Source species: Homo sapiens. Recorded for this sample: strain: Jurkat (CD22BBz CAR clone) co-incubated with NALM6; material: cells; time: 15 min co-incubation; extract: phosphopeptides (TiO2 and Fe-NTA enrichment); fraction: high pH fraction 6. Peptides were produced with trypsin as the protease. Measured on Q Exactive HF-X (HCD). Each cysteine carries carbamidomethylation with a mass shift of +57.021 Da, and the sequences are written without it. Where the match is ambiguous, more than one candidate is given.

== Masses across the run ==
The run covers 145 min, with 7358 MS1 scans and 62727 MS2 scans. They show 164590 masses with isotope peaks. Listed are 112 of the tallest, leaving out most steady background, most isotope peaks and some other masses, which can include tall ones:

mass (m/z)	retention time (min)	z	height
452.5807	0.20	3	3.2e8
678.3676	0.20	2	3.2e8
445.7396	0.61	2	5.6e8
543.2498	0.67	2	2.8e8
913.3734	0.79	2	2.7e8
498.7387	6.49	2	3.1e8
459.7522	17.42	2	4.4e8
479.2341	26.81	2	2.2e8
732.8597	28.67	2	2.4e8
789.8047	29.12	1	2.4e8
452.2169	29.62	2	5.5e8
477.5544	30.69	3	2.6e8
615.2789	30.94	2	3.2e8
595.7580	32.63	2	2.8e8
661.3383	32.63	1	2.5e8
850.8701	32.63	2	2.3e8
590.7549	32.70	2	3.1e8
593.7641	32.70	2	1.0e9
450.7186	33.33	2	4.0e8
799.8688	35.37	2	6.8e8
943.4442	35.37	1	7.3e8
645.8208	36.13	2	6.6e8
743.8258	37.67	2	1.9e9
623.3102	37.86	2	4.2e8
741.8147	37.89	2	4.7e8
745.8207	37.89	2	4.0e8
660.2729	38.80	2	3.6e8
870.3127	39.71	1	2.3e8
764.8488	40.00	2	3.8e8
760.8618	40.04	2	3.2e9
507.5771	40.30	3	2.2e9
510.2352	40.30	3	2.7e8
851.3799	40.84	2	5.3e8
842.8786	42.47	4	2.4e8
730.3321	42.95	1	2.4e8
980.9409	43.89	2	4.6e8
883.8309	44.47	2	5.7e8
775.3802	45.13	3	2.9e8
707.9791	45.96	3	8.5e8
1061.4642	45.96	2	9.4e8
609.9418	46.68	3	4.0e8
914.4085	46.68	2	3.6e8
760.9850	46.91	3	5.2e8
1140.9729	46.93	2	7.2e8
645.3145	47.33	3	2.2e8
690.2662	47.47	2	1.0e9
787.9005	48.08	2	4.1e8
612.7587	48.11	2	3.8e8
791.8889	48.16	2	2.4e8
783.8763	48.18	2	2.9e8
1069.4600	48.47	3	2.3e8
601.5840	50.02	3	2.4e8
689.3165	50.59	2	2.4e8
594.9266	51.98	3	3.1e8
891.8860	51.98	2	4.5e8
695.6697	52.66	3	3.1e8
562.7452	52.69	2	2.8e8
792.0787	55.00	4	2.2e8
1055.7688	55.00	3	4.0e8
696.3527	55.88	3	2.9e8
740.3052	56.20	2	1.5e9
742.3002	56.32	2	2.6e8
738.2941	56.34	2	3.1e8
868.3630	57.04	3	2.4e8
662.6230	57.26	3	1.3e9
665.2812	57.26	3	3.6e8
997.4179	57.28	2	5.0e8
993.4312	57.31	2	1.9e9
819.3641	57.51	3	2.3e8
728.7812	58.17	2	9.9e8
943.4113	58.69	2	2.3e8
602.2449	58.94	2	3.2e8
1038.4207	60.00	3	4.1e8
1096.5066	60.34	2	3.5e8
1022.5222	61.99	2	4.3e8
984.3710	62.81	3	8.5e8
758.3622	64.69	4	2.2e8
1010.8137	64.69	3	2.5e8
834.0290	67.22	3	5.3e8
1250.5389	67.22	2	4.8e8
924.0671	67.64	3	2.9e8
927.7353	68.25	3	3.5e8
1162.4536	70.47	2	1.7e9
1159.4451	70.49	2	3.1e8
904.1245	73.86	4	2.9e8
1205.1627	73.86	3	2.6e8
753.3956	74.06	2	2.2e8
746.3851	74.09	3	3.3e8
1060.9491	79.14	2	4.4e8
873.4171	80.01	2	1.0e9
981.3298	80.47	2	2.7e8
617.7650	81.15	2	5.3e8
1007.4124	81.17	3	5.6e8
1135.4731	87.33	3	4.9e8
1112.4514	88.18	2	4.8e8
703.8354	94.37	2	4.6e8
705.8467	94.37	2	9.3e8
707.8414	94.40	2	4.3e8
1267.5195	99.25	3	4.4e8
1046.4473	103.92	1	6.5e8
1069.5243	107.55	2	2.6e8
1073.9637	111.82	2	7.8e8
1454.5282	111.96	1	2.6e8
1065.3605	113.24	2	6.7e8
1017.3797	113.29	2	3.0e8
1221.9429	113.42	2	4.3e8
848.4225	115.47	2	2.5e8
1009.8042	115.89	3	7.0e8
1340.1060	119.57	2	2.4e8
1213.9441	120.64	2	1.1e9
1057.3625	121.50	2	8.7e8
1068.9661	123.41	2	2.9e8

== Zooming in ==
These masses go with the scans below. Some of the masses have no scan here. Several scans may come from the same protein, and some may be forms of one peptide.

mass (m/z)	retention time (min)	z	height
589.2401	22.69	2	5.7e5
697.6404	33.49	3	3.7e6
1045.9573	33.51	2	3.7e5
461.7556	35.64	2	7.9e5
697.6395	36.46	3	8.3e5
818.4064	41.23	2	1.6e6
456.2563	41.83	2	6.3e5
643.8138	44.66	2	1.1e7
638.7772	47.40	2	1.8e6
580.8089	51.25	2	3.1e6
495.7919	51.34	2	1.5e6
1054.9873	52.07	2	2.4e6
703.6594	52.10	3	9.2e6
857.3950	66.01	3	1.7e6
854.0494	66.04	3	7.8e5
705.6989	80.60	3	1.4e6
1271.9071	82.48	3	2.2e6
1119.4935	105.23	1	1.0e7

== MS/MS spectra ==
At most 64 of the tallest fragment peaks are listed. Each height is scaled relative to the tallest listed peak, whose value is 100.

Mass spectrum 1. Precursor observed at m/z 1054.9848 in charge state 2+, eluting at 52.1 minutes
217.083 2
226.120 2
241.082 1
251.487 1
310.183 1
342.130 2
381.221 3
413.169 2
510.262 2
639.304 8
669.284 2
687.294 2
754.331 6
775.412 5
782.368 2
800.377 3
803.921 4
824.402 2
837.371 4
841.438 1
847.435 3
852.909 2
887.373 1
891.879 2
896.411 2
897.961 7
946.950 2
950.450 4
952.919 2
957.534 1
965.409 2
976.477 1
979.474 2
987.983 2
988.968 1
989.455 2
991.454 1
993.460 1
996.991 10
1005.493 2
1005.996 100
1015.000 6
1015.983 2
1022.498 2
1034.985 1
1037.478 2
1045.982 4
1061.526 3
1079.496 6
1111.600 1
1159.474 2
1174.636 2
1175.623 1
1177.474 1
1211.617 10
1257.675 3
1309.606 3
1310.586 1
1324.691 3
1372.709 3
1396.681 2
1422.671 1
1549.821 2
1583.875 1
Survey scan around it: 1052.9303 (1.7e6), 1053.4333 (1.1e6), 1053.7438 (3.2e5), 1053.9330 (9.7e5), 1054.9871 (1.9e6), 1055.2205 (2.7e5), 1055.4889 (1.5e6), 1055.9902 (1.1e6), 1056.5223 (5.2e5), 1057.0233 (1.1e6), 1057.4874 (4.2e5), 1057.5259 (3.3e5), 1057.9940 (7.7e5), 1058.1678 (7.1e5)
Peak identities: 1005.996: prec-H3PO4 2+; 1211.617: y10-H3PO4; 639.304: y5; 897.961: y16-H3PO4 2+; 1079.496: y9-H3PO4; 754.331: y6; 775.412: y13-H3PO4 2+; 950.450: y8-H3PO4; 803.921: y14-H3PO4 2+; 837.371: y7-H3PO4; 1045.982: prec-H2O 2+; 1309.606: y10; 1061.526: b10; 381.221: y3; 800.377: b8; 1324.691: y11-H3PO4; 847.435: y15-H3PO4 2+; 1372.709: b13-H3PO4; 1257.675: b12-H3PO4; 824.402: y13 2+; 1174.636: b11; 946.950: y16 2+; 510.262: y4; 1549.821: y13-H3PO4; 669.284: b7-H2O; 852.909: y14 2+; 226.120: int(PQ); 896.411: y15 2+; 782.368: b8-H2O; 217.083: b2; 1159.474: y9-H2O; 687.294: b7; 891.879: b16-NH3 2+; 1422.671: y11; 1177.474: y9; 310.183: y2
ID: SETSGPQIK(+4)ELT(ph)DEEAER(+6) (confidence 99%)
Protein: Nuclear migration protein nudC (NUDC, Q9Y266)

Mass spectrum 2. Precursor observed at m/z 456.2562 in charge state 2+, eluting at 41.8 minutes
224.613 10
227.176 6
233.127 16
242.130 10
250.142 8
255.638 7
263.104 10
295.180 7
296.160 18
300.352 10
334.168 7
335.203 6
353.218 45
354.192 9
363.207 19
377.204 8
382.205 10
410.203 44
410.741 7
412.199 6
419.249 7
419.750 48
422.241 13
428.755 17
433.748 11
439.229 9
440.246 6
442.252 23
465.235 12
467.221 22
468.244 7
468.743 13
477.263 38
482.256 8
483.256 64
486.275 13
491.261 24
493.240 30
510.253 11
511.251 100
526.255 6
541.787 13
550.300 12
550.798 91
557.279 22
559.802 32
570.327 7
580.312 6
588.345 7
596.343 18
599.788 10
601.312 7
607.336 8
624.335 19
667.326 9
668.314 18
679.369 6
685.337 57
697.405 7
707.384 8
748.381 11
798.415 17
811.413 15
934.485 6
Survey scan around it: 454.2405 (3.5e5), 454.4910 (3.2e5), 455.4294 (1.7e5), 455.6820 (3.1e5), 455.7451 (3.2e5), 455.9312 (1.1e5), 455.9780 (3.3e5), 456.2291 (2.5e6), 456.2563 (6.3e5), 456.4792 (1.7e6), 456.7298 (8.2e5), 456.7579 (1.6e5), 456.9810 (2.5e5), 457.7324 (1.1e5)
Peak identities: 685.337: y5; 442.252: y3; 557.279: y4; 668.314: y5-NH3; 798.415: y6; 667.326: y5-H2O; 334.168: y5-H2O 2+; 295.180: y2; 227.176: b2
ID: LLQDFNR(+6) (confidence 90%)
Protein: DNA-dependent protein kinase catalytic subunit (PRKDC, P78527)

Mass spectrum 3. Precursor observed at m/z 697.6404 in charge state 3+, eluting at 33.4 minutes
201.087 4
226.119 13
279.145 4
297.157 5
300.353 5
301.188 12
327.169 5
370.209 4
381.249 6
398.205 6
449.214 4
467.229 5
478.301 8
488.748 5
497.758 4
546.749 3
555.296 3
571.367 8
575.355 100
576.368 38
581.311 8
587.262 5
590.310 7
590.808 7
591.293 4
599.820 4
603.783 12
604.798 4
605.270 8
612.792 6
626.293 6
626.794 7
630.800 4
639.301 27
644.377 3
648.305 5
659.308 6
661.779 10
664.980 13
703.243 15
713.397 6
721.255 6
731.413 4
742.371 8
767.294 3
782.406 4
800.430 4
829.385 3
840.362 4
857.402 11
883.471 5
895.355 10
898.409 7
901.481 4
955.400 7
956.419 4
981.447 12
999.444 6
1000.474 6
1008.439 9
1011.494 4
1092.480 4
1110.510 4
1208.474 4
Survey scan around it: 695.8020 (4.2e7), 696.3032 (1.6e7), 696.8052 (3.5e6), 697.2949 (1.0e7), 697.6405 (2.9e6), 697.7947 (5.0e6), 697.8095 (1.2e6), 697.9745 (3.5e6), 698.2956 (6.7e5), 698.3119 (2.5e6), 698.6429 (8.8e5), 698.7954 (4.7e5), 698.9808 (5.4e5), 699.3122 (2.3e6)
Peak identities: 664.980: prec-H3PO4 3+; 301.188: y3; 857.402: y9-H3PO4; 895.355: b8; 1008.439: b9; 742.371: y8-H3PO4; 626.794: b11 2+ 13C; 626.293: b11 2+; 840.362: y8; 370.209: y4-H3PO4; 767.294: b7
ID: DAENHEAQLKN(deam)GSLDS(ph)PGK (confidence 85%)
Protein: Nuclear migration protein nudC (NUDC, Q9Y266)

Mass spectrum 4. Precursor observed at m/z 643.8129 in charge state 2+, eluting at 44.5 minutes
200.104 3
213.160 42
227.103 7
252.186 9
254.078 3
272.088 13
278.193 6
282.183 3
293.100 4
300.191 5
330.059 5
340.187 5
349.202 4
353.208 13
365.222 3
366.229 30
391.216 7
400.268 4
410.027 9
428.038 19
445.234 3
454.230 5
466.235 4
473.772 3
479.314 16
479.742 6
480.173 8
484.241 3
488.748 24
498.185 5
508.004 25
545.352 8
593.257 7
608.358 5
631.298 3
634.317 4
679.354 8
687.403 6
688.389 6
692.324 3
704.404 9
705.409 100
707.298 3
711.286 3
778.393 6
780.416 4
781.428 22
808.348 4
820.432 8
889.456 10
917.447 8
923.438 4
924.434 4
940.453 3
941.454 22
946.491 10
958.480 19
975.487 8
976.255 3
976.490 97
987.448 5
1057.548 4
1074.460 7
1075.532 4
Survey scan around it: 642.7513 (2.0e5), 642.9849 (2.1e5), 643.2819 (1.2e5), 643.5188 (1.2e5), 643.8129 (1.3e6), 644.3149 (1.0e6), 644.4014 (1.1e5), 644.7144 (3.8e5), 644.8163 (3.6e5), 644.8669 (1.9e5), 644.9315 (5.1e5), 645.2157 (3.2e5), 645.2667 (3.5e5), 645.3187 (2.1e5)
Peak identities: 705.409: y6; 976.490: y9-H3PO4; 213.160: b2; 366.229: y3; 488.748: y9-H3PO4 2+; 479.314: y4; 353.208: y6 2+; 889.456: y8-H3PO4; 252.186: y2; 820.432: y7; 227.103: int(PE); 1074.460: y9; 688.389: y6-NH3; 687.403: y6-H2O; 340.187: int(PEI); 608.358: y5; 454.230: int(PEIN); 300.191: b3; 349.202: y3-NH3; 484.241: b5-H3PO4; 282.183: b3-H2O; 445.234: y8-H3PO4 2+
ID: LVSS(ph)DPEINTK(+4) (confidence 98%)
Protein: Nuclear migration protein nudC (NUDC, Q9Y266)

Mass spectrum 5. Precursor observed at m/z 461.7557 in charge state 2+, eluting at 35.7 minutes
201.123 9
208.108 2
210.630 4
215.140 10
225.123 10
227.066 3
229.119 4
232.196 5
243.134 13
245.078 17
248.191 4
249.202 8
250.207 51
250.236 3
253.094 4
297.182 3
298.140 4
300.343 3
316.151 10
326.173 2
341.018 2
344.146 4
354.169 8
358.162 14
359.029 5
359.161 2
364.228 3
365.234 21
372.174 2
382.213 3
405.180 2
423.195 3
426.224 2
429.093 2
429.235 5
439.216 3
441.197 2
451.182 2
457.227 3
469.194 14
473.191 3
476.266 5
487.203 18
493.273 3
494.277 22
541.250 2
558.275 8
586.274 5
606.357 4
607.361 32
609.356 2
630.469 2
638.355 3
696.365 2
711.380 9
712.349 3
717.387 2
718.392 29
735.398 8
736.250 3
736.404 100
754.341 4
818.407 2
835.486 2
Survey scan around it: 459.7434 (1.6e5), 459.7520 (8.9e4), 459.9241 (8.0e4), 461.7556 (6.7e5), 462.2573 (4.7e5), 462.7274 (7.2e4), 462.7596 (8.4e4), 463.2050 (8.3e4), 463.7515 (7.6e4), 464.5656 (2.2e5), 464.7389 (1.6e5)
Peak identities: 736.404: y6; 250.207: y2; 607.361: y5; 718.392: y6-H2O; 494.277: y4; 365.234: y3; 487.203: int(ELED); 245.078: int(ED); 358.162: int(LED); 243.134: int(EL); 215.140: int(EL-CO); 225.123: int(EL-H2O); 316.151: b3; 201.123: int(VE-CO); 558.275: b5; 232.196: y2-H2O; 476.266: y4-H2O; 429.235: b4; 298.140: b3-H2O; 229.119: int(VE); 344.146: int(EDV); 457.227: int(LEDV); 227.066: int(ED-H2O)
ID: SVELEDVK(+4) (confidence 99%)
Protein: AP-1 complex subunit mu-1 (AP1M1, Q9BXS5) (or a close relative)

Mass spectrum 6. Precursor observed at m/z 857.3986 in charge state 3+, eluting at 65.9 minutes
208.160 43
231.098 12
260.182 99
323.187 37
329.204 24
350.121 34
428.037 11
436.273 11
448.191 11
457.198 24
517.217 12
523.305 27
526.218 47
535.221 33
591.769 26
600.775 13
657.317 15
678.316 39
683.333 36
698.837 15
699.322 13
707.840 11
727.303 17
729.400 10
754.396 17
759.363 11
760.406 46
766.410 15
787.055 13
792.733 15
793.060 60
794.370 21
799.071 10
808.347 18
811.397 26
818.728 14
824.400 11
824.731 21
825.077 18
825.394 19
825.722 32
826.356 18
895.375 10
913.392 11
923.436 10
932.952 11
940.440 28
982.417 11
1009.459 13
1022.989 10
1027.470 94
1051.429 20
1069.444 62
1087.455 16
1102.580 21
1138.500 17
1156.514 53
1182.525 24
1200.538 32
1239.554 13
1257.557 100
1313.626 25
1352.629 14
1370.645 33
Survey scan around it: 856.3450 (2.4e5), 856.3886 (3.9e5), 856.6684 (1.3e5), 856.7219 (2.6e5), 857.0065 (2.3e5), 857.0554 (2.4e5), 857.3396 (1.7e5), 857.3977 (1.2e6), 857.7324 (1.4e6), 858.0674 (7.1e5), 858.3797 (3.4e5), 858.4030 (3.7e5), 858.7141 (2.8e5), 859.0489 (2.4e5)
Peak identities: 1257.557: y11; 260.182: b2; 1027.470: y9; 1069.444: b10-H2O; 1156.514: y10; 208.160: y2; 323.187: y3; 683.333: y6; 1370.645: y12; 535.221: b10-H2O 2+; 1200.538: b11; 940.440: y8; 523.305: y5; 591.769: b11-H2O 2+; 811.397: y7; 1313.626: b12; 457.198: b8 2+; 1182.525: b11-H2O; 329.204: b3-H3PO4; 824.731: prec-H3PO4 3+; 794.370: y7-NH3; 808.347: b7-H2O; 826.356: b7; 1138.500: y10-H2O; 1087.455: b10; 698.837: b13-H2O 2+; 657.317: b12 2+; 1352.629: y12-H2O; 699.322: b13-NH3 2+; 1009.459: y9-H2O; 600.775: b11 2+; 1239.554: y11-H2O; 231.098: int(TE); 707.840: b13 2+; 982.417: b9-H2O; 436.273: y4; 913.392: b8; 448.191: b8-H2O 2+; 895.375: b8-H2O
ID: R(+6)PS(ph)PSSQSSSLLTESEQCSLDGK(+4) (confidence 85%) / R(+6)PSPS(ph)SQSSSLLTESEQCSLDGK(+4) (confidence 10%)
Protein: Endoribonuclease ZC3H12A (ZC3H12A, Q5D1E8)

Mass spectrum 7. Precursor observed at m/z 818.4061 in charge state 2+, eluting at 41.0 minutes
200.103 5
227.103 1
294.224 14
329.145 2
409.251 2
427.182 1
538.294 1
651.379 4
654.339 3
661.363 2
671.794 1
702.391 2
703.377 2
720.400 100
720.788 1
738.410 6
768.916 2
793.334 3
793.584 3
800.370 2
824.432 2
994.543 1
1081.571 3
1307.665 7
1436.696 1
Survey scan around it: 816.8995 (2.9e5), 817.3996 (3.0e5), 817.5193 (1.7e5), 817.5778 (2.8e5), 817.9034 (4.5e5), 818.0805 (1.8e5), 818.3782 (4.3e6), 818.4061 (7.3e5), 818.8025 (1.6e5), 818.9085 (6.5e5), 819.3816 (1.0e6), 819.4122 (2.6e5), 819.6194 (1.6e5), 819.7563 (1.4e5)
Peak identities: 1307.665: y12; 200.103: b2; 654.339: y12 2+; 1081.571: y10; 824.432: y7; 329.145: b3; 994.543: y9; 1436.696: y13
ID: AQEPESGLSEETQVK(+4) (confidence 90%)
Protein: DNA-dependent protein kinase catalytic subunit (PRKDC, P78527)

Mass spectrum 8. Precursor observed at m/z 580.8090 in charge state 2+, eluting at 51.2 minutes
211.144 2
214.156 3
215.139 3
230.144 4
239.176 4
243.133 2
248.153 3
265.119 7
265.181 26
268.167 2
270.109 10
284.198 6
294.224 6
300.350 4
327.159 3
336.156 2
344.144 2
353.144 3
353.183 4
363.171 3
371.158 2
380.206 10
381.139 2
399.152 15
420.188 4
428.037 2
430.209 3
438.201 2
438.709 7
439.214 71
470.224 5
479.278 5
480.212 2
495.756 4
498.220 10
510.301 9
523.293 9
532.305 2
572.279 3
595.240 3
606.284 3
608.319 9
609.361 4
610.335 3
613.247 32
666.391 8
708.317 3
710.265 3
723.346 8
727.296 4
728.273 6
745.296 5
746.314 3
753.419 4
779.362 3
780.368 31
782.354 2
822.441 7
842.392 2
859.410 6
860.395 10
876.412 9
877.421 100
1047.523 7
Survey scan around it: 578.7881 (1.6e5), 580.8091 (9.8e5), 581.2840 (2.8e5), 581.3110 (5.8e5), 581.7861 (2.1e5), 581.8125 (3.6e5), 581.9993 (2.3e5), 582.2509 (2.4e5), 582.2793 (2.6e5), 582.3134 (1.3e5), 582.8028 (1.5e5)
Peak identities: 877.421: y8; 439.214: y8 2+; 613.247: int(PGDEVD); 780.368: y7; 265.181: y2; 399.152: int(PGDE); 270.109: int(PGD); 380.206: y3; 498.220: int(PGDEV); 860.395: y8-NH3; 608.319: y5; 723.346: y6; 1047.523: y10; 284.198: b3; 859.410: y8-H2O; 479.278: y4; 495.756: y9 2+; 248.153: y2-NH3; 430.209: y8-H2O 2+; 268.167: int(GLP); 211.144: int(LP); 344.144: int(DEV)
ID: LGLPGDEVDNK(+4) (confidence 99%)
Protein: DNA-dependent protein kinase catalytic subunit (PRKDC, P78527)

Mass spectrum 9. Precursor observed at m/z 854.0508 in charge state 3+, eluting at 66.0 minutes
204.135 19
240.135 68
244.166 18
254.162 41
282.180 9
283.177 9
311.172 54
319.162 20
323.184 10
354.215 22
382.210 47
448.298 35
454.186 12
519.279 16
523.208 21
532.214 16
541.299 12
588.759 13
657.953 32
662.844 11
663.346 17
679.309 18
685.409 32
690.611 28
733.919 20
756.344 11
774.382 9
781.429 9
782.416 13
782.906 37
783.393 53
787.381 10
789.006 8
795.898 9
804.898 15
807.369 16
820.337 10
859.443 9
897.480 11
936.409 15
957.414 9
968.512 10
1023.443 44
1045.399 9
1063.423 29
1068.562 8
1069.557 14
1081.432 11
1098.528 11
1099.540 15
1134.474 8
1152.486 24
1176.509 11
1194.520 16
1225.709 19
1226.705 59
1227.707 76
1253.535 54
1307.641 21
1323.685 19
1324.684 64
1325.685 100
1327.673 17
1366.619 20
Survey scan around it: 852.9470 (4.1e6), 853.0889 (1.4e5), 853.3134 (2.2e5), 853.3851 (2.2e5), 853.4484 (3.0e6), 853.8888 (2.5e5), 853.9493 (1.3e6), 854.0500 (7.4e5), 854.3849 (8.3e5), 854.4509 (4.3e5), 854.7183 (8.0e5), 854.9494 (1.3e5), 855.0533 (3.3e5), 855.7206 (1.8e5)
Peak identities: 1253.535: y11; 1023.443: y9; 254.162: b2; 1063.423: b10-H2O; 1152.486: y10; 1366.619: y12; 319.162: y3; 204.135: y2; 679.309: y6; 519.279: y5; 807.369: y7; 532.214: b10-H2O 2+; 1194.520: b11; 936.409: y8; 588.759: b11-H2O 2+; 454.186: b8 2+; 1081.432: b10; 1176.509: b11-H2O; 323.184: b3-H3PO4; 820.337: b7; 1134.474: y10-H2O
ID: RPS(ph)PSSQSSSLLTESEQCSLDGK (confidence 75%) / RPSPS(ph)SQSSSLLTESEQCSLDGK (confidence 10%) / RPSPSS(ph)QSSSLLTESEQCSLDGK (confidence 10%)
Protein: Endoribonuclease ZC3H12A (ZC3H12A, Q5D1E8)

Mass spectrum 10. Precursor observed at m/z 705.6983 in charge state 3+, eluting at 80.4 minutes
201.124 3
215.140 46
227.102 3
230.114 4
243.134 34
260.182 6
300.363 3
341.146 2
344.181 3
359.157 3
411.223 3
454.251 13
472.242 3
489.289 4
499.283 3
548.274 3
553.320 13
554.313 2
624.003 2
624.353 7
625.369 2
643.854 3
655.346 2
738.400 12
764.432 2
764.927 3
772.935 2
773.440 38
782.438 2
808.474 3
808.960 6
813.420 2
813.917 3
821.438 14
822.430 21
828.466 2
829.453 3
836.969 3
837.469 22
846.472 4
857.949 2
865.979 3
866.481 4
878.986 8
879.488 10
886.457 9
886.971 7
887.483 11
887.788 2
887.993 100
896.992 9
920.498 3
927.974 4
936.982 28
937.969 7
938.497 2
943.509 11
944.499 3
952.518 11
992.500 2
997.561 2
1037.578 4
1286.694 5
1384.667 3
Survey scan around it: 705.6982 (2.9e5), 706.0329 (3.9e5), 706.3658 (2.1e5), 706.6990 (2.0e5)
Peak identities: 887.993: y17-H3PO4 2+; 215.140: a2; 773.440: y14-H3PO4 2+; 243.134: b2; 936.982: y17 2+; 837.469: y16-H3PO4 2+; 822.430: y14 2+; 821.438: y7-H3PO4; 553.320: y4; 454.251: y3; 738.400: y6; 952.518: y18-H3PO4 2+; 886.457: y16 2+; 624.353: y5; 808.960: y15-H3PO4 2+; 260.182: int(PR(+6)); 1286.694: y12-H3PO4; 927.974: y17-H2O 2+; 230.114: int(TGA); 643.854: y12-H3PO4 2+; 411.223: y7-H3PO4 2+; 813.917: y14-NH3 2+; 920.498: y8-H3PO4; 201.124: int(TV); 344.181: b3; 1384.667: y12; 472.242: b5; 359.157: int(ETGA); 813.420: y14-H2O 2+; 828.466: b8; 992.500: y18-H2O 2+; 782.438: b16-H3PO4 2+; 857.949: y15 2+
ID: LETGAPR(+6)PPATVT(ph)NAVSWR(+6) (confidence 95%)
Protein: AP-1 complex subunit mu-1 (AP1M1, Q9BXS5)

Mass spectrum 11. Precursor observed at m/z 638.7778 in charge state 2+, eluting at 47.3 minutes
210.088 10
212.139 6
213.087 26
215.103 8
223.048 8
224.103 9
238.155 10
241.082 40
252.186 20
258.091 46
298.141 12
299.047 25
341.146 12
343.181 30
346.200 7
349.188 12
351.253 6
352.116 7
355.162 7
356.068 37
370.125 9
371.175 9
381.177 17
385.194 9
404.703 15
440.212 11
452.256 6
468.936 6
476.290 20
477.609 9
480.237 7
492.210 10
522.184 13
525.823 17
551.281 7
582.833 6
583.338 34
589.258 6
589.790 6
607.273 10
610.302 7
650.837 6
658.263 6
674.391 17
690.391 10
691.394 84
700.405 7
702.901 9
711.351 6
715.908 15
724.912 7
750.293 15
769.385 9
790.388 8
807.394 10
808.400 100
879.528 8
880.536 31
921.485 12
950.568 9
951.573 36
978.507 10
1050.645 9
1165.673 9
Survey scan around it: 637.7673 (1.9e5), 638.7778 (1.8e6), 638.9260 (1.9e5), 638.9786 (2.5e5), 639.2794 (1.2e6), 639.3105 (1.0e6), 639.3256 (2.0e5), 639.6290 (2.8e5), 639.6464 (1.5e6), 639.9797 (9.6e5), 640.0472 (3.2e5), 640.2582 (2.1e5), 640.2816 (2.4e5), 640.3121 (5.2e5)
Peak identities: 808.400: y7; 258.091: b3-H3PO4; 356.068: b3; 299.047: b2; 404.703: y7 2+; 921.485: y8; 978.507: y9; 371.175: b4-H3PO4; 790.388: y7-H2O; 610.302: y5; 589.790: prec-H3PO4 2+; 711.351: y6
ID: S(ph)MGLPTSDEQK(+4) (confidence 99%)
Protein: Nuclear migration protein nudC (NUDC, Q9Y266)

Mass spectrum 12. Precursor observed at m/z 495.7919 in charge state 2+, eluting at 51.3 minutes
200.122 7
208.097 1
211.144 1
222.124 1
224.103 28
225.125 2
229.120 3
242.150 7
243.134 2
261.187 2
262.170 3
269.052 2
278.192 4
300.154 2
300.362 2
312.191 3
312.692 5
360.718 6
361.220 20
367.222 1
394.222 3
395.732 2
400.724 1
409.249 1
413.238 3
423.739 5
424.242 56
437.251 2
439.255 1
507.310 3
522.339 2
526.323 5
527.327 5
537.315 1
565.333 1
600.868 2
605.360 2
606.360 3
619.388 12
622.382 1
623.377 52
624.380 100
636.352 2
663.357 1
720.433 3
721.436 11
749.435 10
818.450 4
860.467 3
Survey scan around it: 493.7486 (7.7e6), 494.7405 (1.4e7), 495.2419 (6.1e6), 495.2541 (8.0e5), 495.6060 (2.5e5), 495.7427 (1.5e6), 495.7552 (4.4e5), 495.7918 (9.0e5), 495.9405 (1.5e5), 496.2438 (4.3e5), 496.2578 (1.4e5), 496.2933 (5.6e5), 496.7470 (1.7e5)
Peak identities: 749.435: y6; 242.150: b2; 262.170: y2-NH3; 394.222: y3; 860.467: y7-NH3; 507.310: y4; 636.352: y5; 261.187: y2-H2O; 225.125: b2-NH3; 439.255: y7 2+
ID: LQLEIDQK(+4) (confidence 85%)
Protein: Nuclear migration protein nudC (NUDC, Q9Y266)

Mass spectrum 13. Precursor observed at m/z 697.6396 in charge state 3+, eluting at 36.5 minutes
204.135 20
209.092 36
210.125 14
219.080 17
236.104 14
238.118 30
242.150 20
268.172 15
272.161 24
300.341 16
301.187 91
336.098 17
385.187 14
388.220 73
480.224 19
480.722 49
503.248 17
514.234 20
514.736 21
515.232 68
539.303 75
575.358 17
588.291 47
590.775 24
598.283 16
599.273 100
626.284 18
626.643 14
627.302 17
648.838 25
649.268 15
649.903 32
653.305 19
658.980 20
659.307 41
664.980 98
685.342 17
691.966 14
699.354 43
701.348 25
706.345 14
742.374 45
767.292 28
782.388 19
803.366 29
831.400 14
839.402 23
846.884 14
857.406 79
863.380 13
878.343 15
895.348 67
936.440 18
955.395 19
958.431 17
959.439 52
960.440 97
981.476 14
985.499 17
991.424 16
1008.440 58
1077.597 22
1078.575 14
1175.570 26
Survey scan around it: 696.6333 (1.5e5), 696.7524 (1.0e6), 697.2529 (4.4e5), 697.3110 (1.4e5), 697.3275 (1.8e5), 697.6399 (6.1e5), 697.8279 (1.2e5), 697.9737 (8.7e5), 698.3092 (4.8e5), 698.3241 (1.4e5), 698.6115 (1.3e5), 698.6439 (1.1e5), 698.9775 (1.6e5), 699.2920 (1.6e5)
The same precursor as scan 3, but 3 min later. A modification may sit on another residue here, which would move the fragments between the two sites. The peaks in common include that scan's b7, b8, b9, b11 2+ and y3.
Peak identities: 664.980: prec-H3PO4 3+; 301.187: y3; 857.406: y9-H3PO4; 388.220: y4; 895.348: b8; 1008.440: b9; 742.374: y8-H3PO4; 803.366: b15-H3PO4 2+; 767.292: b7; 839.402: y16-H3PO4 2+; 204.135: y2; 782.388: y15-H3PO4 2+; 626.284: b11 2+; 503.248: y5; 985.499: y10-H3PO4; 685.342: y7-H3PO4; 991.424: b9-NH3; 878.343: b8-NH3; 846.884: b16-H3PO4 2+; 691.966: prec-NH3 3+
ID: DAENHEAQLKN(deam)GS(ph)LDSPGK (confidence 90%)
Protein: Nuclear migration protein nudC (NUDC, Q9Y266)

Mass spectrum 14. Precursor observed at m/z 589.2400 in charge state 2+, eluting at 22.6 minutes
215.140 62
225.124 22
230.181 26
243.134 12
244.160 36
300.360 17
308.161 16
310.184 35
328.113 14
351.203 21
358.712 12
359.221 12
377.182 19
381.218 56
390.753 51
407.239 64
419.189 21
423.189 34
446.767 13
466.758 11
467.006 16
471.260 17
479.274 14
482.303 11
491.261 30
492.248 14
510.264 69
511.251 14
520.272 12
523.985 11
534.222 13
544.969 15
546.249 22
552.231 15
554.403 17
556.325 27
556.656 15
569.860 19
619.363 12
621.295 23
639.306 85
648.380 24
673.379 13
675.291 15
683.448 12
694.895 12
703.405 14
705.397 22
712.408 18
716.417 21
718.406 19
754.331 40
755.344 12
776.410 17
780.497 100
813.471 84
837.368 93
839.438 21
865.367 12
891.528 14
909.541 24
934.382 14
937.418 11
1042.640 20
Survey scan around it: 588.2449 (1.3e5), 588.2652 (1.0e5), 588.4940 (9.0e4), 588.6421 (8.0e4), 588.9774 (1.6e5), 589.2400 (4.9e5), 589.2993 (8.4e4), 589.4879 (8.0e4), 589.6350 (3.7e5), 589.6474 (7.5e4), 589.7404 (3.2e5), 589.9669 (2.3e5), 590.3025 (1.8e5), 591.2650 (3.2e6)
Relative to scan 1, this peptide measures about 931.49 Da lighter. Recurring here: that scan's y2, y3, y4, y5 and y6.
Peak identities: 837.368: y7-H3PO4; 639.306: y5; 510.264: y4; 215.140: a2; 381.218: y3; 754.331: y6; 310.184: y2; 621.295: y5-H2O; 225.124: b2-H2O; 419.189: y7-H3PO4 2+; 492.248: y4-H2O; 243.134: b2
ID: ELT(ph)DEEAER(+6) (confidence 99%)
Protein: Nuclear migration protein nudC (NUDC, Q9Y266)

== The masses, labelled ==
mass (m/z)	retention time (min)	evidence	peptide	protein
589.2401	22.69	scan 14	ELT(ph)DEEAER(+6)	NUDC
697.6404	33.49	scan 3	DAENHEAQLKN(deam)GSLDS(ph)PGK	NUDC
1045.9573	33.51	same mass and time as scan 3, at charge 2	DAENHEAQLKN(deam)GSLDS(ph)PGK	NUDC
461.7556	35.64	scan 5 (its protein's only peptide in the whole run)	SVELEDVK(+4)	AP1M1 (or a close relative) (rests on one peptide)
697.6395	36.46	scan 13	DAENHEAQLKN(deam)GS(ph)LDSPGK	NUDC
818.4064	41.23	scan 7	AQEPESGLSEETQVK(+4)	PRKDC
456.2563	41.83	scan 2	LLQDFNR(+6)	PRKDC
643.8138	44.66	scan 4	LVSS(ph)DPEINTK(+4)	NUDC
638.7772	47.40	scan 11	S(ph)MGLPTSDEQK(+4)	NUDC
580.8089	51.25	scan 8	LGLPGDEVDNK(+4)	PRKDC
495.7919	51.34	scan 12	LQLEIDQK(+4)	NUDC
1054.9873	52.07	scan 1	SETSGPQIK(+4)ELT(ph)DEEAER(+6)	NUDC
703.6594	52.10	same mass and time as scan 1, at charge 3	SETSGPQIK(+4)ELT(ph)DEEAER(+6)	NUDC
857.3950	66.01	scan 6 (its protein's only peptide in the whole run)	R(+6)PS(ph)PSSQSSSLLTESEQCSLDGK(+4) (site uncertain)	ZC3H12A (rests on one peptide)
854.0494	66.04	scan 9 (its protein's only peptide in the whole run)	RPS(ph)PSSQSSSLLTESEQCSLDGK (site uncertain)	ZC3H12A (rests on one peptide)
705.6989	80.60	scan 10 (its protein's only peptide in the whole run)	LETGAPR(+6)PPATVT(ph)NAVSWR(+6)	AP1M1 (rests on one peptide)
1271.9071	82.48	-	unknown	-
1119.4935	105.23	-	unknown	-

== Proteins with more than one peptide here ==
- Scans 1, 3, 4, 11, 12, 13 and 14: 6 peptides of Nuclear migration protein nudC (NUDC, Q9Y266). These scans cover residues 97-122, 124-142, 257-267 and 298-308 of its 331 residues.
- Scans 2, 7 and 8: 3 peptides of DNA-dependent protein kinase catalytic subunit (PRKDC, P78527). These scans cover residues 2705-2715, 2836-2842 and 4091-4105 of its 4128 residues.
- Scans 5 and 10: 2 peptides of AP-1 complex subunit mu-1 (AP1M1, Q9BXS5). These scans cover residues 142-160 and 230-237 of its 423 residues. 1 of the peptides could also come from a close relative.